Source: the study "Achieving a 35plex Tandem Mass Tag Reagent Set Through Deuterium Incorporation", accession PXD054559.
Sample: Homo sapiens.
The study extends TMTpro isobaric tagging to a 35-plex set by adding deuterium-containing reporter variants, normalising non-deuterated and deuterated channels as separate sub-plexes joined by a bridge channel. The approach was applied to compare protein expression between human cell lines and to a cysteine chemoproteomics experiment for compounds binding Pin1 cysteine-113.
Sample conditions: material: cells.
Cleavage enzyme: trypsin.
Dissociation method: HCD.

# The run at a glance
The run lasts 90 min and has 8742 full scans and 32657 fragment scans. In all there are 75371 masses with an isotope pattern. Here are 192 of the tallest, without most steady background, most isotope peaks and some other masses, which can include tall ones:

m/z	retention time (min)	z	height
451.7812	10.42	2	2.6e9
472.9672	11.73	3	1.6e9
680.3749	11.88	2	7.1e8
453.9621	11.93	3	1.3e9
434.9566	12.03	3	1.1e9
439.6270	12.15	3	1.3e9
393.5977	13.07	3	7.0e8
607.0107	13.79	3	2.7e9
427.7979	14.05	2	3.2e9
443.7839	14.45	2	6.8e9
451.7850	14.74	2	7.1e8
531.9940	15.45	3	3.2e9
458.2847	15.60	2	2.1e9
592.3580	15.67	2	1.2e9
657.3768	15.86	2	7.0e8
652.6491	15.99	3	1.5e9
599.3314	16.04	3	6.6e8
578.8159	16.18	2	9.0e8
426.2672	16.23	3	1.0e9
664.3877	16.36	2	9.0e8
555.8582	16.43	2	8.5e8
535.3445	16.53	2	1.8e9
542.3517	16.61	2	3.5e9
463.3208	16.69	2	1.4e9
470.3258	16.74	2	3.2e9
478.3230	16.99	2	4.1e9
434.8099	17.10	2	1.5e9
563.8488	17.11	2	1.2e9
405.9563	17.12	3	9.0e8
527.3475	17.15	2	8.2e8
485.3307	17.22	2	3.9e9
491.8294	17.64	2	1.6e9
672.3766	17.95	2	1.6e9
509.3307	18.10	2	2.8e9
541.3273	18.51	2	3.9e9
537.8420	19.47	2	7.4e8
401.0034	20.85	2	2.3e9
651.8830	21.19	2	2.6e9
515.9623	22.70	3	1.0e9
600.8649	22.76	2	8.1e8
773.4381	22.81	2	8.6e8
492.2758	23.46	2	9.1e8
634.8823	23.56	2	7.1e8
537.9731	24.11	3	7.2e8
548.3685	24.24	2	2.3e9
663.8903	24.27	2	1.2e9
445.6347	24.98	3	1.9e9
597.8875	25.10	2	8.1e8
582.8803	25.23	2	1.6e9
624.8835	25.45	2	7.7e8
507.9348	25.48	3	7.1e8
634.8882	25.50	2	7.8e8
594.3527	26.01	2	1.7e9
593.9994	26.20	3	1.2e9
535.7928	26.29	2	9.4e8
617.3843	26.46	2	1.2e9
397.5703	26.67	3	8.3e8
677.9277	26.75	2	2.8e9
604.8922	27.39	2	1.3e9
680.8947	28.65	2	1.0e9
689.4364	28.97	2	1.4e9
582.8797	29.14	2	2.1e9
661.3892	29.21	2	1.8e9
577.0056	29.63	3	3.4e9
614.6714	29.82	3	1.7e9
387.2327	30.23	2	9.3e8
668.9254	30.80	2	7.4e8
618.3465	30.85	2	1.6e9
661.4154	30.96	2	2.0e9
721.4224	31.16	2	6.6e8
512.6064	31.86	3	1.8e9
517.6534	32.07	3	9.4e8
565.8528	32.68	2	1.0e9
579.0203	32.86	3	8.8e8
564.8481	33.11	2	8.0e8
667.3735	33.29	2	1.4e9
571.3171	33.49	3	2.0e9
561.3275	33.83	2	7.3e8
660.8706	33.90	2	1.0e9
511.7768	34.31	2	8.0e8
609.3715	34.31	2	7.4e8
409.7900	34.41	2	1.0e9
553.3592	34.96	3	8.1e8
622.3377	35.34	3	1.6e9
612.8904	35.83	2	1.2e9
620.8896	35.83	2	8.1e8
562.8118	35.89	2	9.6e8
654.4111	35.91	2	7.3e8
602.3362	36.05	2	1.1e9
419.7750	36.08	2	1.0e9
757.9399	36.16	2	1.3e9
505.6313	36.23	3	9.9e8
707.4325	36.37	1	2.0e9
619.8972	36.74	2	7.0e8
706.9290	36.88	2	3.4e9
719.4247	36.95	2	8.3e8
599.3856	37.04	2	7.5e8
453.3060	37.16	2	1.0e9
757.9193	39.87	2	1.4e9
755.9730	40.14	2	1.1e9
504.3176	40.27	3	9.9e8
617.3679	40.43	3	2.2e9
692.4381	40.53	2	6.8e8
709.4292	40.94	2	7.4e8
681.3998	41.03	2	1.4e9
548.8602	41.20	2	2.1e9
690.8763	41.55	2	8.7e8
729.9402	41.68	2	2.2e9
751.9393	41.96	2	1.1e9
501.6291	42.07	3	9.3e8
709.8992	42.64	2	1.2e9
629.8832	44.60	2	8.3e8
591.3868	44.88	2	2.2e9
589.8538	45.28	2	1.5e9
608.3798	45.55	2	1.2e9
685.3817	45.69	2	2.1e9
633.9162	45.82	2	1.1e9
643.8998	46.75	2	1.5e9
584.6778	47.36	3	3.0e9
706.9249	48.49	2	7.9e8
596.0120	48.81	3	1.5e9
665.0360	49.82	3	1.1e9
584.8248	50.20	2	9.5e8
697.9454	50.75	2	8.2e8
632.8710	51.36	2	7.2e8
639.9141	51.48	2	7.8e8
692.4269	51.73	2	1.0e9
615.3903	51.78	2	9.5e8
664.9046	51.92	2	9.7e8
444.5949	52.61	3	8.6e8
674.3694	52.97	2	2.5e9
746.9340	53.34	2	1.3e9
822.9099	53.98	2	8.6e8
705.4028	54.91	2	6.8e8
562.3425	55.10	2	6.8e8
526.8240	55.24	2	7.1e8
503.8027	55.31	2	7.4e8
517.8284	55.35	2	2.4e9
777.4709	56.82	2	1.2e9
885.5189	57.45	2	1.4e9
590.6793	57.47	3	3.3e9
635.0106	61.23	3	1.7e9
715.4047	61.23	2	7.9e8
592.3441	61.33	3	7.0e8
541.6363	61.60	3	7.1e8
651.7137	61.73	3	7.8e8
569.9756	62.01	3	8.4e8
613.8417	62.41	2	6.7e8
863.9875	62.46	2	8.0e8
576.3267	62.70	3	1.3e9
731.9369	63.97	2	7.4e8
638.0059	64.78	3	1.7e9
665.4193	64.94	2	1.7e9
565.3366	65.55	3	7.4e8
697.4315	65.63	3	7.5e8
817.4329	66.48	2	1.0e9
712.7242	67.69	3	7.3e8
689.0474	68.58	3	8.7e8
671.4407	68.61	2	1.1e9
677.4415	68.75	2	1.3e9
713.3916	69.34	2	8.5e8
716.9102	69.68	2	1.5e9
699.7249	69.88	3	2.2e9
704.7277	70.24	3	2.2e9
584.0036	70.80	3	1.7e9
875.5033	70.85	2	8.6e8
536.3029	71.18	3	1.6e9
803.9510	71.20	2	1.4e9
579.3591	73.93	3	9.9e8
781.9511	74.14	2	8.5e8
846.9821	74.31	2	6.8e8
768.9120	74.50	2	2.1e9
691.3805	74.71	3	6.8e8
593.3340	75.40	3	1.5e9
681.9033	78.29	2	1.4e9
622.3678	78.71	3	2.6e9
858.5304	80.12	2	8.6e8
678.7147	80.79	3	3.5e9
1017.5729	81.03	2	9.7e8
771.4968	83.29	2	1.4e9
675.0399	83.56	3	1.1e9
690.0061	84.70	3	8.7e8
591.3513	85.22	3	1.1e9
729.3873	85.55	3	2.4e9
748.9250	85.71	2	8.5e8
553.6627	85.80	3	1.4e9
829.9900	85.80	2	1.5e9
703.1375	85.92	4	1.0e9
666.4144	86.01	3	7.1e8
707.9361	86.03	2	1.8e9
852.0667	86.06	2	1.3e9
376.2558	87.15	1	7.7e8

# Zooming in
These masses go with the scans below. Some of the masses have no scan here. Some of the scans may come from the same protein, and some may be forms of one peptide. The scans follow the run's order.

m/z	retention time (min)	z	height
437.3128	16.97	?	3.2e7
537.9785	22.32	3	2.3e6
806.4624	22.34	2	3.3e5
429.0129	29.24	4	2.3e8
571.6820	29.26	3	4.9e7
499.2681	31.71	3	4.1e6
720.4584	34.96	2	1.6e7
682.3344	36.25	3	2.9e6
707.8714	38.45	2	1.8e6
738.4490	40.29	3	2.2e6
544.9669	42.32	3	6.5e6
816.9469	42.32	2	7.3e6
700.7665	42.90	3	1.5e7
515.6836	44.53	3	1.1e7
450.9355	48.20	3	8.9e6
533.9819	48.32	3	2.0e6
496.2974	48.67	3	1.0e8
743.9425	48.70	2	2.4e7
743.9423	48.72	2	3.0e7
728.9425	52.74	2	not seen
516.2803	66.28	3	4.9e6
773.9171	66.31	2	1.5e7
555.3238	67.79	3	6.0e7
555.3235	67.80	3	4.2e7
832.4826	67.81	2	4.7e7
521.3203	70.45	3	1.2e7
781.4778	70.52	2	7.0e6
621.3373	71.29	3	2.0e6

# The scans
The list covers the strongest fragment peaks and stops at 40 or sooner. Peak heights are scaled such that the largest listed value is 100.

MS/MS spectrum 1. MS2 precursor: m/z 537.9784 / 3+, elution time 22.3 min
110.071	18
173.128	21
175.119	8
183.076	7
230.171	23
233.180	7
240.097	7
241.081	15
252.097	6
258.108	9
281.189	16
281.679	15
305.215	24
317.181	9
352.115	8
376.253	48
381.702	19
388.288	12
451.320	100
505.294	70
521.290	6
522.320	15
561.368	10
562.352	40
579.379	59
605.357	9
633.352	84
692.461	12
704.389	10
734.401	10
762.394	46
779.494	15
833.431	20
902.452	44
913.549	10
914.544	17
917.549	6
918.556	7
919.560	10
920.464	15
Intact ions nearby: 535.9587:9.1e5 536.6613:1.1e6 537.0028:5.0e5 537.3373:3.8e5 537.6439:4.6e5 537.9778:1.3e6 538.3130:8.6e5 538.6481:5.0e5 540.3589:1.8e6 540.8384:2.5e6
Assignments:
- 451.320: y1 +K[TMTpro]
- 579.379: y2 +Q
- 692.461: y3 +L
- 779.494: y4 +S
- 376.253: b1 +[TMTpro]-A
- 505.294: b2 +E
- 633.352: b3 +Q
- 762.394: b4 +E
- 833.431: b5 +A
- 920.464: b6 +S
- 561.368: y2-18
- 562.352: y2-17
- 281.679: y2-17^2
- 902.452: b6-18
- 605.357: a3
- 734.401: a4
- 240.097: internal EQ-18
- 258.108: internal EQ
- 305.215: tag ion
Interpretation: [TMTpro]-AEQEASLQK[TMTpro]
Assignment confidence: confident

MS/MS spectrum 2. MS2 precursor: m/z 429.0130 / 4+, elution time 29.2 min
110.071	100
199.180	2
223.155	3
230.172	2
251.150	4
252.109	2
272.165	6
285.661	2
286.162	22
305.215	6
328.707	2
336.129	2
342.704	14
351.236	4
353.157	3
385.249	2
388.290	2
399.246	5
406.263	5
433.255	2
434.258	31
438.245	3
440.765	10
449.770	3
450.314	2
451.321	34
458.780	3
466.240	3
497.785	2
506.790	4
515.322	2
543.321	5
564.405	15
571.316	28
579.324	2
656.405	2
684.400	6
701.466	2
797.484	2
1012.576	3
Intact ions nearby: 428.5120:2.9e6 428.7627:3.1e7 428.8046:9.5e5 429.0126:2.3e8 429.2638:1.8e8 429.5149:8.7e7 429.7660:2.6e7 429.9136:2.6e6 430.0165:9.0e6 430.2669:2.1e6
Assignments:
- 451.321: y1 +K[TMTpro]
- 564.405: y2 +L
- 701.466: y3 +H
- 351.236: y3^2
- 458.780: y5^2 +TN
- 515.322: y6^2 +L
- 434.258: b1 +[TMTpro]-E
- 571.316: b2 +H
- 286.162: b2^2
- 684.400: b3 +L
- 342.704: b3^2
- 797.484: b4 +L
- 399.246: b4^2
- 449.770: b5^2 +T
- 1012.576: b6 +N
- 506.790: b6^2
- 440.765: b5-18^2
- 497.785: b6-18^2
- 406.263: a1
- 543.321: a2
- 656.405: a3
- 223.155: internal HL-28
- 251.150: internal HL
- 252.109: internal NH
- 353.157: internal TNH
- 466.240: internal LTNH
- 110.071: H immonium
- 305.215: tag ion
Interpretation: [TMTpro]-EHLLTNHLK[TMTpro]
Assignment confidence: confident

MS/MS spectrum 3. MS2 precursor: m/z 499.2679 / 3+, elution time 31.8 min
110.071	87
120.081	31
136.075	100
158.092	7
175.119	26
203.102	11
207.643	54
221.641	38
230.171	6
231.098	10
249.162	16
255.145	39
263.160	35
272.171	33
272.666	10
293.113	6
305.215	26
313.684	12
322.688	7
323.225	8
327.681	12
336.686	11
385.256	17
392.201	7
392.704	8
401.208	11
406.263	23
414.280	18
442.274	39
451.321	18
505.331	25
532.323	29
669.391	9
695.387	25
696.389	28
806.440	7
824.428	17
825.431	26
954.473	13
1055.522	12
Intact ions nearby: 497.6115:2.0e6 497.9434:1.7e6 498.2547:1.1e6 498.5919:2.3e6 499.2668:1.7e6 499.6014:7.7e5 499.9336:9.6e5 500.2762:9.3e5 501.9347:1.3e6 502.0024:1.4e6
Assignments:
- 175.119: y1 +R
- 272.171: y2 +P
- 385.256: y3 +L
- 532.323: y4 +F
- 695.387: y5 +Y
- 824.428: y6 +E
- 442.274: b1 +[TMTpro]-H
- 221.641: b1^2
- 336.686: b3^2 +TE
- 401.208: b4^2 +E
- 158.092: y1-17
- 255.145: y2-17
- 263.160: b2-18^2
- 327.681: b3-18^2
- 392.201: b4-18^2
- 414.280: a1
- 203.102: internal TE-28
- 231.098: internal TE
- 293.113: internal EY
- 110.071: H immonium
- 120.081: F immonium
- 136.075: Y immonium
- 305.215: tag ion
Interpretation: [TMTpro]-HTEEYFLPR
Assignment confidence: confident

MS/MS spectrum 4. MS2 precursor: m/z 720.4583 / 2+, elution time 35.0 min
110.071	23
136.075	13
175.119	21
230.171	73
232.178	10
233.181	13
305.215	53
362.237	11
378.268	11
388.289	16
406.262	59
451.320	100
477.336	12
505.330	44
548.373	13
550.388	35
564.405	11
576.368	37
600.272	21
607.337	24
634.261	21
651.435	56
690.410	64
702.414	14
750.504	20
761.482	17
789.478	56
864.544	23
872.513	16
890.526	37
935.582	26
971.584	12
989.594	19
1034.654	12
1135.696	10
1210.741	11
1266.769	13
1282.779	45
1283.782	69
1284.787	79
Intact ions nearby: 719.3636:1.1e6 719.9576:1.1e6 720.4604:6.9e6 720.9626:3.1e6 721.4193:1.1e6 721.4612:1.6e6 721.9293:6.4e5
Assignments:
- 451.320: y1 +K[TMTpro]
- 550.388: y2 +V
- 651.435: y3 +T
- 750.504: y4 +V
- 864.544: y5 +N
- 935.582: y6 +A
- 1034.654: y7 +V
- 406.262: b1 +[TMTpro]-T
- 505.330: b2 +V
- 576.368: b3 +A
- 690.410: b4 +N
- 789.478: b5 +V
- 890.526: b6 +T
- 989.594: b7 +V
- 872.513: b6-18
- 971.584: b7-18
- 378.268: a1
- 477.336: a2
- 548.373: a3
- 761.482: a5
- 305.215: tag ion
Interpretation: [TMTpro]-TVANVTVK[TMTpro]
Assignment confidence: confident

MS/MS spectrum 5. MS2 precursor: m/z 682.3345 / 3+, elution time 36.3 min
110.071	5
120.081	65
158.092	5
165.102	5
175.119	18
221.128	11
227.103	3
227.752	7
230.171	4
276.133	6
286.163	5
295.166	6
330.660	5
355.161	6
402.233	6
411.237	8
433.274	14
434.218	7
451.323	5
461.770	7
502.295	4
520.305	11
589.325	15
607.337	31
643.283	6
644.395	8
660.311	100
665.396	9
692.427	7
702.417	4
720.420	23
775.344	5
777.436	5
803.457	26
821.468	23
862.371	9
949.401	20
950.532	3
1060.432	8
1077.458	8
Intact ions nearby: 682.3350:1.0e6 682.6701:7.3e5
Assignments:
- 175.119: y1 +R
- 434.218: y3 +QM
- 660.311: y5 +PE
- 330.660: y5^2
- 775.344: y6 +D
- 862.371: y7 +S
- 949.401: y8 +S
- 1077.458: y9 +Q
- 433.274: b1 +[TMTpro]-Q
- 520.305: b2 +S
- 607.337: b3 +S
- 720.420: b4 +L
- 821.468: b5 +T
- 158.092: y1-17
- 643.283: y5-17
- 1060.432: y9-17
- 502.295: b2-18
- 589.325: b3-18
- 702.417: b4-18
- 803.457: b5-18
- 950.532: b6-18
- 692.427: a4
- 227.103: internal PE
- 276.133: internal FQ
- 355.161: internal PEQ
- 120.081: F immonium
Interpretation: [TMTpro]-QSSLTFQSSDPEQMR
Assignment confidence: confident

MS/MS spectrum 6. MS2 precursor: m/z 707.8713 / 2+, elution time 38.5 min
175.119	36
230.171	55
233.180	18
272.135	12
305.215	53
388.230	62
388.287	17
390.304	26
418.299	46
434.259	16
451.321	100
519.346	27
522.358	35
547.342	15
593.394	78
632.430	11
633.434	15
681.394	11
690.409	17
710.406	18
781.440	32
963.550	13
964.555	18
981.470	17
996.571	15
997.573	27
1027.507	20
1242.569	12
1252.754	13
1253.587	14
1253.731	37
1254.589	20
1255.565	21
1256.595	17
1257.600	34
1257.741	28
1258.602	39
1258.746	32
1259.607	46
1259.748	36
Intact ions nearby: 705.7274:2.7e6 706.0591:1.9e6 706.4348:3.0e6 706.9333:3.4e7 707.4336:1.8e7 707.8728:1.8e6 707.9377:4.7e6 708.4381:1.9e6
Assignments:
- 175.119: y1 +R
- 388.230: y3 +VN
- 981.470: y8
- 434.259: b1 +[TMTpro]-E
- 547.342: b2 +L
- 710.406: b3 +Y
- 781.440: b4 +A
- 1027.507: b6 +MD
- 272.135: y2-17
- 519.346: a2
- 305.215: tag ion
Interpretation: [TMTpro]-ELYAMDVNR
Assignment confidence: confident

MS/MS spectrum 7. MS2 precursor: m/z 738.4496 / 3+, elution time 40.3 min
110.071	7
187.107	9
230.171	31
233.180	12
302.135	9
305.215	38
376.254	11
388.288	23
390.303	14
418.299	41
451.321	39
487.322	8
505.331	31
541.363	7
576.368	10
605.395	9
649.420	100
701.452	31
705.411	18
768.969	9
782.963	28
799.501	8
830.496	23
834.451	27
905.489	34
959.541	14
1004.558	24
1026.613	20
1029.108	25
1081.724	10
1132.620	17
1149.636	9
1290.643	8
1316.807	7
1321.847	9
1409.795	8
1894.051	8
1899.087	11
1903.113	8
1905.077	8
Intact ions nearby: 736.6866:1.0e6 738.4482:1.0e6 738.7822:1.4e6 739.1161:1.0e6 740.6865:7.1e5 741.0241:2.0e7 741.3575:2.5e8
Assignments:
- 451.321: y1 +K[TMTpro]
- 649.420: y3 +PT
- 1081.724: y4 +K[TMTpro]
- 541.363: y4^2
- 605.395: y5^2 +Q
- 418.299: b1 +[TMTpro]-L
- 505.331: b2 +S
- 576.368: b3 +A
- 705.411: b4 +E
- 834.451: b5 +E
- 905.489: b6 +A
- 1004.558: b7 +V
- 1132.620: b8 +Q
- 782.963: b9^2 +K[TMTpro]
- 487.322: b2-18
- 390.303: a1
- 305.215: tag ion
Interpretation: [TMTpro]-LSAEEAVQK[TMTpro]PTK[TMTpro]
Assignment confidence: confident

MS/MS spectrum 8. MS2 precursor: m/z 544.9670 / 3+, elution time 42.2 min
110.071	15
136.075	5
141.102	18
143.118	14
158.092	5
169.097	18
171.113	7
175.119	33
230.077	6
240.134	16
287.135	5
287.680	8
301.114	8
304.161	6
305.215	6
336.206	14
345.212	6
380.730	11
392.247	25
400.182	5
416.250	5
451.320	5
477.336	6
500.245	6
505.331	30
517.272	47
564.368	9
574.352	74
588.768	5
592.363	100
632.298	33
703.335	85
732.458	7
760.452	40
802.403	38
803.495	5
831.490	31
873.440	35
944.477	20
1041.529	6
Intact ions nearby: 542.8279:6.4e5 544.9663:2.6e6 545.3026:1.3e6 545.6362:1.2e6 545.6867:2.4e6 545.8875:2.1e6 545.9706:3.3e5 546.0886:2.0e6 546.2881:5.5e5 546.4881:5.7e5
Assignments:
- 175.119: y1 +R
- 304.161: y2 +E
- 517.272: y4 +NV
- 632.298: y5 +D
- 703.335: y6 +A
- 802.403: y7 +V
- 873.440: y8 +A
- 944.477: y9 +A
- 1041.529: y10 +P
- 392.247: b1 +[TMTpro]-S
- 505.331: b2 +L
- 592.363: b3 +S
- 760.452: b5 +PA
- 831.490: b6 +A
- 158.092: y1-17
- 287.135: y2-17
- 500.245: y4-17
- 574.352: b3-18
- 477.336: a2
- 564.368: a3
- 732.458: a5
- 803.495: a6
- 141.102: internal PA-28
- 143.118: internal AV-28
- 169.097: internal PA
- 171.113: internal AV
- 230.077: internal DN
- 240.134: internal PAA
- 301.114: internal ADN
- 400.182: internal VADN
- 305.215: tag ion
Interpretation: [TMTpro]-SLSPAAVADNVER
Assignment confidence: confident

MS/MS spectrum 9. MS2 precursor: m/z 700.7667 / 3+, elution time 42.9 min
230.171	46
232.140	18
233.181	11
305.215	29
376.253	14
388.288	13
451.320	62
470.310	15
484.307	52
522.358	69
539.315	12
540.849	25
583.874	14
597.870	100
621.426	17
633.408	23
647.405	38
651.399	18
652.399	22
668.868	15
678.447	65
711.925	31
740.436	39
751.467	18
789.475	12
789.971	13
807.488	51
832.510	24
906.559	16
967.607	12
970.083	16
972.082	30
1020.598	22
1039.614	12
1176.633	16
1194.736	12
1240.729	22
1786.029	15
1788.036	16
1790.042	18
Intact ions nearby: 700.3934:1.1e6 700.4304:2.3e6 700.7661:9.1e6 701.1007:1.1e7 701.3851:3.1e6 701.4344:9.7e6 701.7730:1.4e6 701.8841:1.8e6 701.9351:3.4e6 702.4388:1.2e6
Assignments:
- 451.320: y1 +K[TMTpro]
- 522.358: y2 +A
- 621.426: y3 +V
- 678.447: y4 +G
- 807.488: y5 +E
- 906.559: y6 +V
- 1020.598: y7 +N
- 967.607: b3 +[TMTpro]-K[TMTpro]TE
- 484.307: b3^2
- 540.849: b4^2 +I
- 1194.736: b5 +N
- 597.870: b5^2
- 647.405: b6^2 +V
- 711.925: b7^2 +E
- 740.436: b8^2 +G
- 789.971: b9^2 +V
- 789.475: y5-18
- 305.215: tag ion
Interpretation: [TMTpro]-K[TMTpro]TEINVEGVAK[TMTpro]
Assignment confidence: confident

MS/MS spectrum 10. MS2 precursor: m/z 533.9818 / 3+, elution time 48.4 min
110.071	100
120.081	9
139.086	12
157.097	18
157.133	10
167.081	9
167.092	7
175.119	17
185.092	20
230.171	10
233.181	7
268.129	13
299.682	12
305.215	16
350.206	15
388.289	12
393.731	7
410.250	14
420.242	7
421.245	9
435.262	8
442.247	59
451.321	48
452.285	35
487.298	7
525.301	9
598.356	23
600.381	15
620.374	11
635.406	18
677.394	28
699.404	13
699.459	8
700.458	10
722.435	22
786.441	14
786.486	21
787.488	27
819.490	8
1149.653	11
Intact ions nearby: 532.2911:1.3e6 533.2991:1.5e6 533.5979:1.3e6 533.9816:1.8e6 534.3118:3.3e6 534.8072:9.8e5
Assignments:
- 175.119: y1 +R
- 487.298: y4 +QLA
- 600.381: y5 +I
- 699.459: y6 +V
- 786.486: y7 +S
- 452.285: b1 +[TMTpro]-F
- 620.374: b3 +PA
- 677.394: b4 +G
- 442.247: b6-18^2
- 110.071: H immonium
- 120.081: F immonium
- 305.215: tag ion
Interpretation: [TMTpro]-FPAGHSVIQLAR
Assignment confidence: confident

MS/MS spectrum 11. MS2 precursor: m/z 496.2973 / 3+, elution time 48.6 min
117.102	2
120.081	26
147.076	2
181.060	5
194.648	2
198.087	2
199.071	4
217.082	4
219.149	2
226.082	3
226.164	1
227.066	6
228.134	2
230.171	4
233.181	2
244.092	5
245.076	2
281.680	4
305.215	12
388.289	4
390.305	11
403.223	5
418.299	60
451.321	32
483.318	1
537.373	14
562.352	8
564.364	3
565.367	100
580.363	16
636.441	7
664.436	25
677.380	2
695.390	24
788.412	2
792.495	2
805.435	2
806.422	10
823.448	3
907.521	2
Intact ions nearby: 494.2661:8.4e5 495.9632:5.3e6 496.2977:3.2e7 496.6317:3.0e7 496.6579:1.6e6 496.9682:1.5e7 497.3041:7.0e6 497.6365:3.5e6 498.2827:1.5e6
Assignments:
- 451.321: y1 +K[TMTpro]
- 226.164: y1^2
- 580.363: y2 +E
- 695.390: y3 +D
- 823.448: y4 +Q
- 418.299: b1 +[TMTpro]-L
- 565.367: b2 +F
- 664.436: b3 +V
- 792.495: b4 +Q
- 907.521: b5 +D
- 562.352: y2-18
- 281.680: y2-18^2
- 677.380: y3-18
- 805.435: y4-18
- 806.422: y4-17
- 403.223: y4-18^2
- 390.305: a1
- 537.373: a2
- 636.441: a3
- 217.082: internal DE-28
- 227.066: internal DE-18
- 228.134: internal VQ
- 244.092: internal QD
- 245.076: internal DE
- 120.081: F immonium
- 305.215: tag ion
Interpretation: [TMTpro]-LFVQDEK[TMTpro]
Assignment confidence: confident

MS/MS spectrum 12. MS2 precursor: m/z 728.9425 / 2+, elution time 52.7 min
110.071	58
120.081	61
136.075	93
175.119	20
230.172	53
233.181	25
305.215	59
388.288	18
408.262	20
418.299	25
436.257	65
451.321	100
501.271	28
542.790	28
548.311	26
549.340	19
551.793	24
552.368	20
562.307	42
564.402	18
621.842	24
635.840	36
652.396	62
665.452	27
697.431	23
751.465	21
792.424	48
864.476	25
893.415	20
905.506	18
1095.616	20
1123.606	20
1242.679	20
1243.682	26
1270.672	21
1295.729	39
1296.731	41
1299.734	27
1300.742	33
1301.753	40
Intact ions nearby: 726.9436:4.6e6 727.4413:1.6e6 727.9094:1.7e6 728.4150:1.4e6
Assignments:
- 451.321: y1 +K[TMTpro]
- 552.368: y2 +T
- 665.452: y3 +L
- 436.257: b1 +[TMTpro]-M
- 549.340: b2 +I
- 792.424: b4 +QD
- 905.506: b5 +L
- 408.262: a1
- 305.215: tag ion
Interpretation: [TMTpro]-MIQDLTK[TMTpro]
Assignment confidence: probable
Another precursor seems to contribute: [TMTpro]-RLEEYGAFYVGGSK[TMTpro] [z=3] - y4 652.396, y5 751.465, b7 1123.606, b8 1270.672

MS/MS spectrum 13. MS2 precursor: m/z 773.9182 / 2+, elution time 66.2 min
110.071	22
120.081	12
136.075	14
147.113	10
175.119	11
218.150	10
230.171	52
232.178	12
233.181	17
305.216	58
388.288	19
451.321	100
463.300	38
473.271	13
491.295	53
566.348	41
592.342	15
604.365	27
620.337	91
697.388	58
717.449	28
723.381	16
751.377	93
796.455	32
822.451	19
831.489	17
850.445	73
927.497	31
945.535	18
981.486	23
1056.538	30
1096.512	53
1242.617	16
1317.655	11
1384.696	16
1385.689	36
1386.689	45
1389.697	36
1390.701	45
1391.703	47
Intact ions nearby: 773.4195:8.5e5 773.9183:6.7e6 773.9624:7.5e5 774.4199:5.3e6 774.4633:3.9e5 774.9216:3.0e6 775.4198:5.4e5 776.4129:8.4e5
Assignments:
- 451.321: y1 +K[TMTpro]
- 566.348: y2 +D
- 697.388: y3 +M
- 796.455: y4 +V
- 927.497: y5 +M
- 1056.538: y6 +E
- 491.295: b1 +[TMTpro]-W
- 620.337: b2 +E
- 751.377: b3 +M
- 850.445: b4 +V
- 981.486: b5 +M
- 1096.512: b6 +D
- 463.300: a1
- 592.342: a2
- 723.381: a3
- 822.451: a4
- 305.216: tag ion
Interpretation: [TMTpro]-WEMVMDK[TMTpro]
Assignment confidence: confident

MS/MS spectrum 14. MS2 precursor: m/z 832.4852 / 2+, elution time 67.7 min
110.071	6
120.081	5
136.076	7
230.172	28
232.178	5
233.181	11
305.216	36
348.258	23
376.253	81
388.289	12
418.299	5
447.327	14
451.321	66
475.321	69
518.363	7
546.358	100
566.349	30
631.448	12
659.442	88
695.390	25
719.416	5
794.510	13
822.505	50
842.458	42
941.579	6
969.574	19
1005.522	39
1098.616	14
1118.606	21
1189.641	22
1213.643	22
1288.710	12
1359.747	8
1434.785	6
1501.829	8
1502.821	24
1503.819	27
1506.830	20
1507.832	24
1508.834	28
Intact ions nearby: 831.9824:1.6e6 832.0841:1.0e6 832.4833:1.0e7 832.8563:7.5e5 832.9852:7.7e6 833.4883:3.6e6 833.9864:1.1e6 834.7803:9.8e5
Assignments:
- 451.321: y1 +K[TMTpro]
- 566.349: y2 +D
- 695.390: y3 +E
- 842.458: y4 +F
- 1005.522: y5 +Y
- 1118.606: y6 +L
- 1189.641: y7 +A
- 1288.710: y8 +V
- 376.253: b1 +[TMTpro]-A
- 475.321: b2 +V
- 546.358: b3 +A
- 659.442: b4 +L
- 822.505: b5 +Y
- 969.574: b6 +F
- 1098.616: b7 +E
- 1213.643: b8 +D
- 348.258: a1
- 447.327: a2
- 518.363: a3
- 631.448: a4
- 794.510: a5
- 941.579: a6
- 120.081: F immonium
- 136.076: Y immonium
- 305.216: tag ion
Interpretation: [TMTpro]-AVALYFEDK[TMTpro]
Assignment confidence: confident

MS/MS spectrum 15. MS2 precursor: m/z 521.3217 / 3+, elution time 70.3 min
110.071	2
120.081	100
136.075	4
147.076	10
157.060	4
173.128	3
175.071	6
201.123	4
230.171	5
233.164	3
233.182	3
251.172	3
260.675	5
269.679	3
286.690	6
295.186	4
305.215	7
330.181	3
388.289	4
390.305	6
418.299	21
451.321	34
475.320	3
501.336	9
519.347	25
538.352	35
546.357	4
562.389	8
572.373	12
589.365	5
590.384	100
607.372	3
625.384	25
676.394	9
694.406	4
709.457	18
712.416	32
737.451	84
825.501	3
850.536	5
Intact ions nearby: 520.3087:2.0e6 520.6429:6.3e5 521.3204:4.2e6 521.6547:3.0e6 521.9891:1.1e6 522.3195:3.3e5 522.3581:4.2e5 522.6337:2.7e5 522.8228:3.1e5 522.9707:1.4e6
Assignments:
- 451.321: y1 +K[TMTpro]
- 538.352: y2 +S
- 269.679: y2^2
- 625.384: y3 +S
- 712.416: y4 +S
- 825.501: y5 +L
- 418.299: b1 +[TMTpro]-I
- 519.347: b2 +T
- 590.384: b3 +A
- 737.451: b4 +F
- 850.536: b5 +L
- 260.675: y2-18^2
- 607.372: y3-18
- 694.406: y4-18
- 501.336: b2-18
- 572.373: b3-18
- 390.305: a1
- 562.389: a3
- 709.457: a4
- 147.076: internal SS-28
- 157.060: internal SS-18
- 173.128: internal LS-28
- 175.071: internal SS
- 201.123: internal LS
- 120.081: F immonium
- 305.215: tag ion
Interpretation: [TMTpro]-ITAFLSSSK[TMTpro]
Assignment confidence: confident

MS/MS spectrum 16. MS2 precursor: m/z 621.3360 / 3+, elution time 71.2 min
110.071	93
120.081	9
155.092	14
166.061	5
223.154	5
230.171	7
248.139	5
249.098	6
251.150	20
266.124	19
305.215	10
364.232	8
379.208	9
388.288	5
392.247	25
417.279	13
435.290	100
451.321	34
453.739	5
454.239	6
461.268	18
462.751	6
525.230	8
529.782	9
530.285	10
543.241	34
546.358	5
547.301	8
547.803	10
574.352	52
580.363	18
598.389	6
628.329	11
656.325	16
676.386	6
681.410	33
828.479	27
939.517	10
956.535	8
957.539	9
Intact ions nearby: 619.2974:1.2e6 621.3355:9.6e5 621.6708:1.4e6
Assignments:
- 451.321: y1 +K[TMTpro]
- 580.363: y2 +E
- 681.410: y3 +T
- 828.479: y4 +F
- 956.535: y5 +Q
- 547.301: y6^2 +H
- 392.247: b1 +[TMTpro]-S
- 543.241: b2 +C[Trioxidation]
- 656.325: b3 +L
- 453.739: b5^2 +LH
- 939.517: y5-17
- 525.230: b2-18
- 628.329: a3
- 223.154: internal LH-28
- 251.150: internal LH
- 266.124: internal HQ
- 364.232: internal LLH
- 379.208: internal LHQ
- 110.071: H immonium
- 120.081: F immonium
- 305.215: tag ion
- 454.239: b5^2 iso1
- 547.803: y6^2 iso1
- 957.539: y5 iso1
Interpretation: [TMTpro]-SC[Trioxidation]LLHQFTEK[TMTpro]
Assignment confidence: probable

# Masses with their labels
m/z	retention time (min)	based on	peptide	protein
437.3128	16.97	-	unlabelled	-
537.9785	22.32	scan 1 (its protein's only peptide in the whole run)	[TMTpro]-AEQEASLQK[TMTpro]	CEP164 (rests on one peptide)
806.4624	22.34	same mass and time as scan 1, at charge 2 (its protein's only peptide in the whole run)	[TMTpro]-AEQEASLQK[TMTpro]	CEP164 (rests on one peptide)
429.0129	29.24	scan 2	[TMTpro]-EHLLTNHLK[TMTpro]	RO60
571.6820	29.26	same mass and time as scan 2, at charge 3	[TMTpro]-EHLLTNHLK[TMTpro]	RO60
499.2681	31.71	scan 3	[TMTpro]-HTEEYFLPR	NADSYN1
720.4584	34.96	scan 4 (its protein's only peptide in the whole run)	[TMTpro]-TVANVTVK[TMTpro]	OBSL1 (rests on one peptide)
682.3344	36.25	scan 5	[TMTpro]-QSSLTFQSSDPEQMR	COBLL1
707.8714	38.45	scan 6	[TMTpro]-ELYAMDVNR	COBLL1
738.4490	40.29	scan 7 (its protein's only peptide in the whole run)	[TMTpro]-LSAEEAVQK[TMTpro]PTK[TMTpro]	NBEAL1 (rests on one peptide)
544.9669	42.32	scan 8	[TMTpro]-SLSPAAVADNVER	JMJD6
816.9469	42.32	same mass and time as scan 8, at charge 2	[TMTpro]-SLSPAAVADNVER	JMJD6
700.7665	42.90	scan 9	[TMTpro]-K[TMTpro]TEINVEGVAK[TMTpro]	COBLL1
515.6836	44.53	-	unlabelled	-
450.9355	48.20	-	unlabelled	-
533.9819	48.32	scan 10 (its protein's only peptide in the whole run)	[TMTpro]-FPAGHSVIQLAR	CBX8 (rests on one peptide)
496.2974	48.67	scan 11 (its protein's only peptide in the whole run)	[TMTpro]-LFVQDEK[TMTpro]	DPP3 (rests on one peptide)
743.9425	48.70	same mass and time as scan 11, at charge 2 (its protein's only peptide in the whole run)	[TMTpro]-LFVQDEK[TMTpro]	DPP3 (rests on one peptide)
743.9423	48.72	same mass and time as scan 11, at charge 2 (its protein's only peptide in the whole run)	[TMTpro]-LFVQDEK[TMTpro]	DPP3 (rests on one peptide)
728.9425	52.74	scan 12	[TMTpro]-MIQDLTK[TMTpro]	NADSYN1
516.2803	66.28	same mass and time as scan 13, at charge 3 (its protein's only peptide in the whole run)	[TMTpro]-WEMVMDK[TMTpro]	STARD7 (rests on one peptide)
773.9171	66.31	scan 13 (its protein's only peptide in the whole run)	[TMTpro]-WEMVMDK[TMTpro]	STARD7 (rests on one peptide)
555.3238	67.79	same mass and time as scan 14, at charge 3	[TMTpro]-AVALYFEDK[TMTpro]	TRIM33
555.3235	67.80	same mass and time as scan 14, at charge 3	[TMTpro]-AVALYFEDK[TMTpro]	TRIM33
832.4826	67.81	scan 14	[TMTpro]-AVALYFEDK[TMTpro]	TRIM33
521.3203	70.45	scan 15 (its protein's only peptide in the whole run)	[TMTpro]-ITAFLSSSK[TMTpro]	URB2 (rests on one peptide)
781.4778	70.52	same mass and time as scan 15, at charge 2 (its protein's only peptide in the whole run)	[TMTpro]-ITAFLSSSK[TMTpro]	URB2 (rests on one peptide)
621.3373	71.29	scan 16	[TMTpro]-SC[Trioxidation]LLHQFTEK[TMTpro]	RAB14

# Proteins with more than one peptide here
- Scans 3 and 12: 2 peptides of Glutamine-dependent NAD(+) synthetase (NADSYN1, Q6IA69). These scans cover residues 137-152 of its 706 residues.
- Scans 5, 6 and 9: 3 peptides of Cordon-bleu protein-like 1 (COBLL1, Q53SF7). These scans cover residues 212-220, 541-551 and 1068-1082 of its 1128 residues.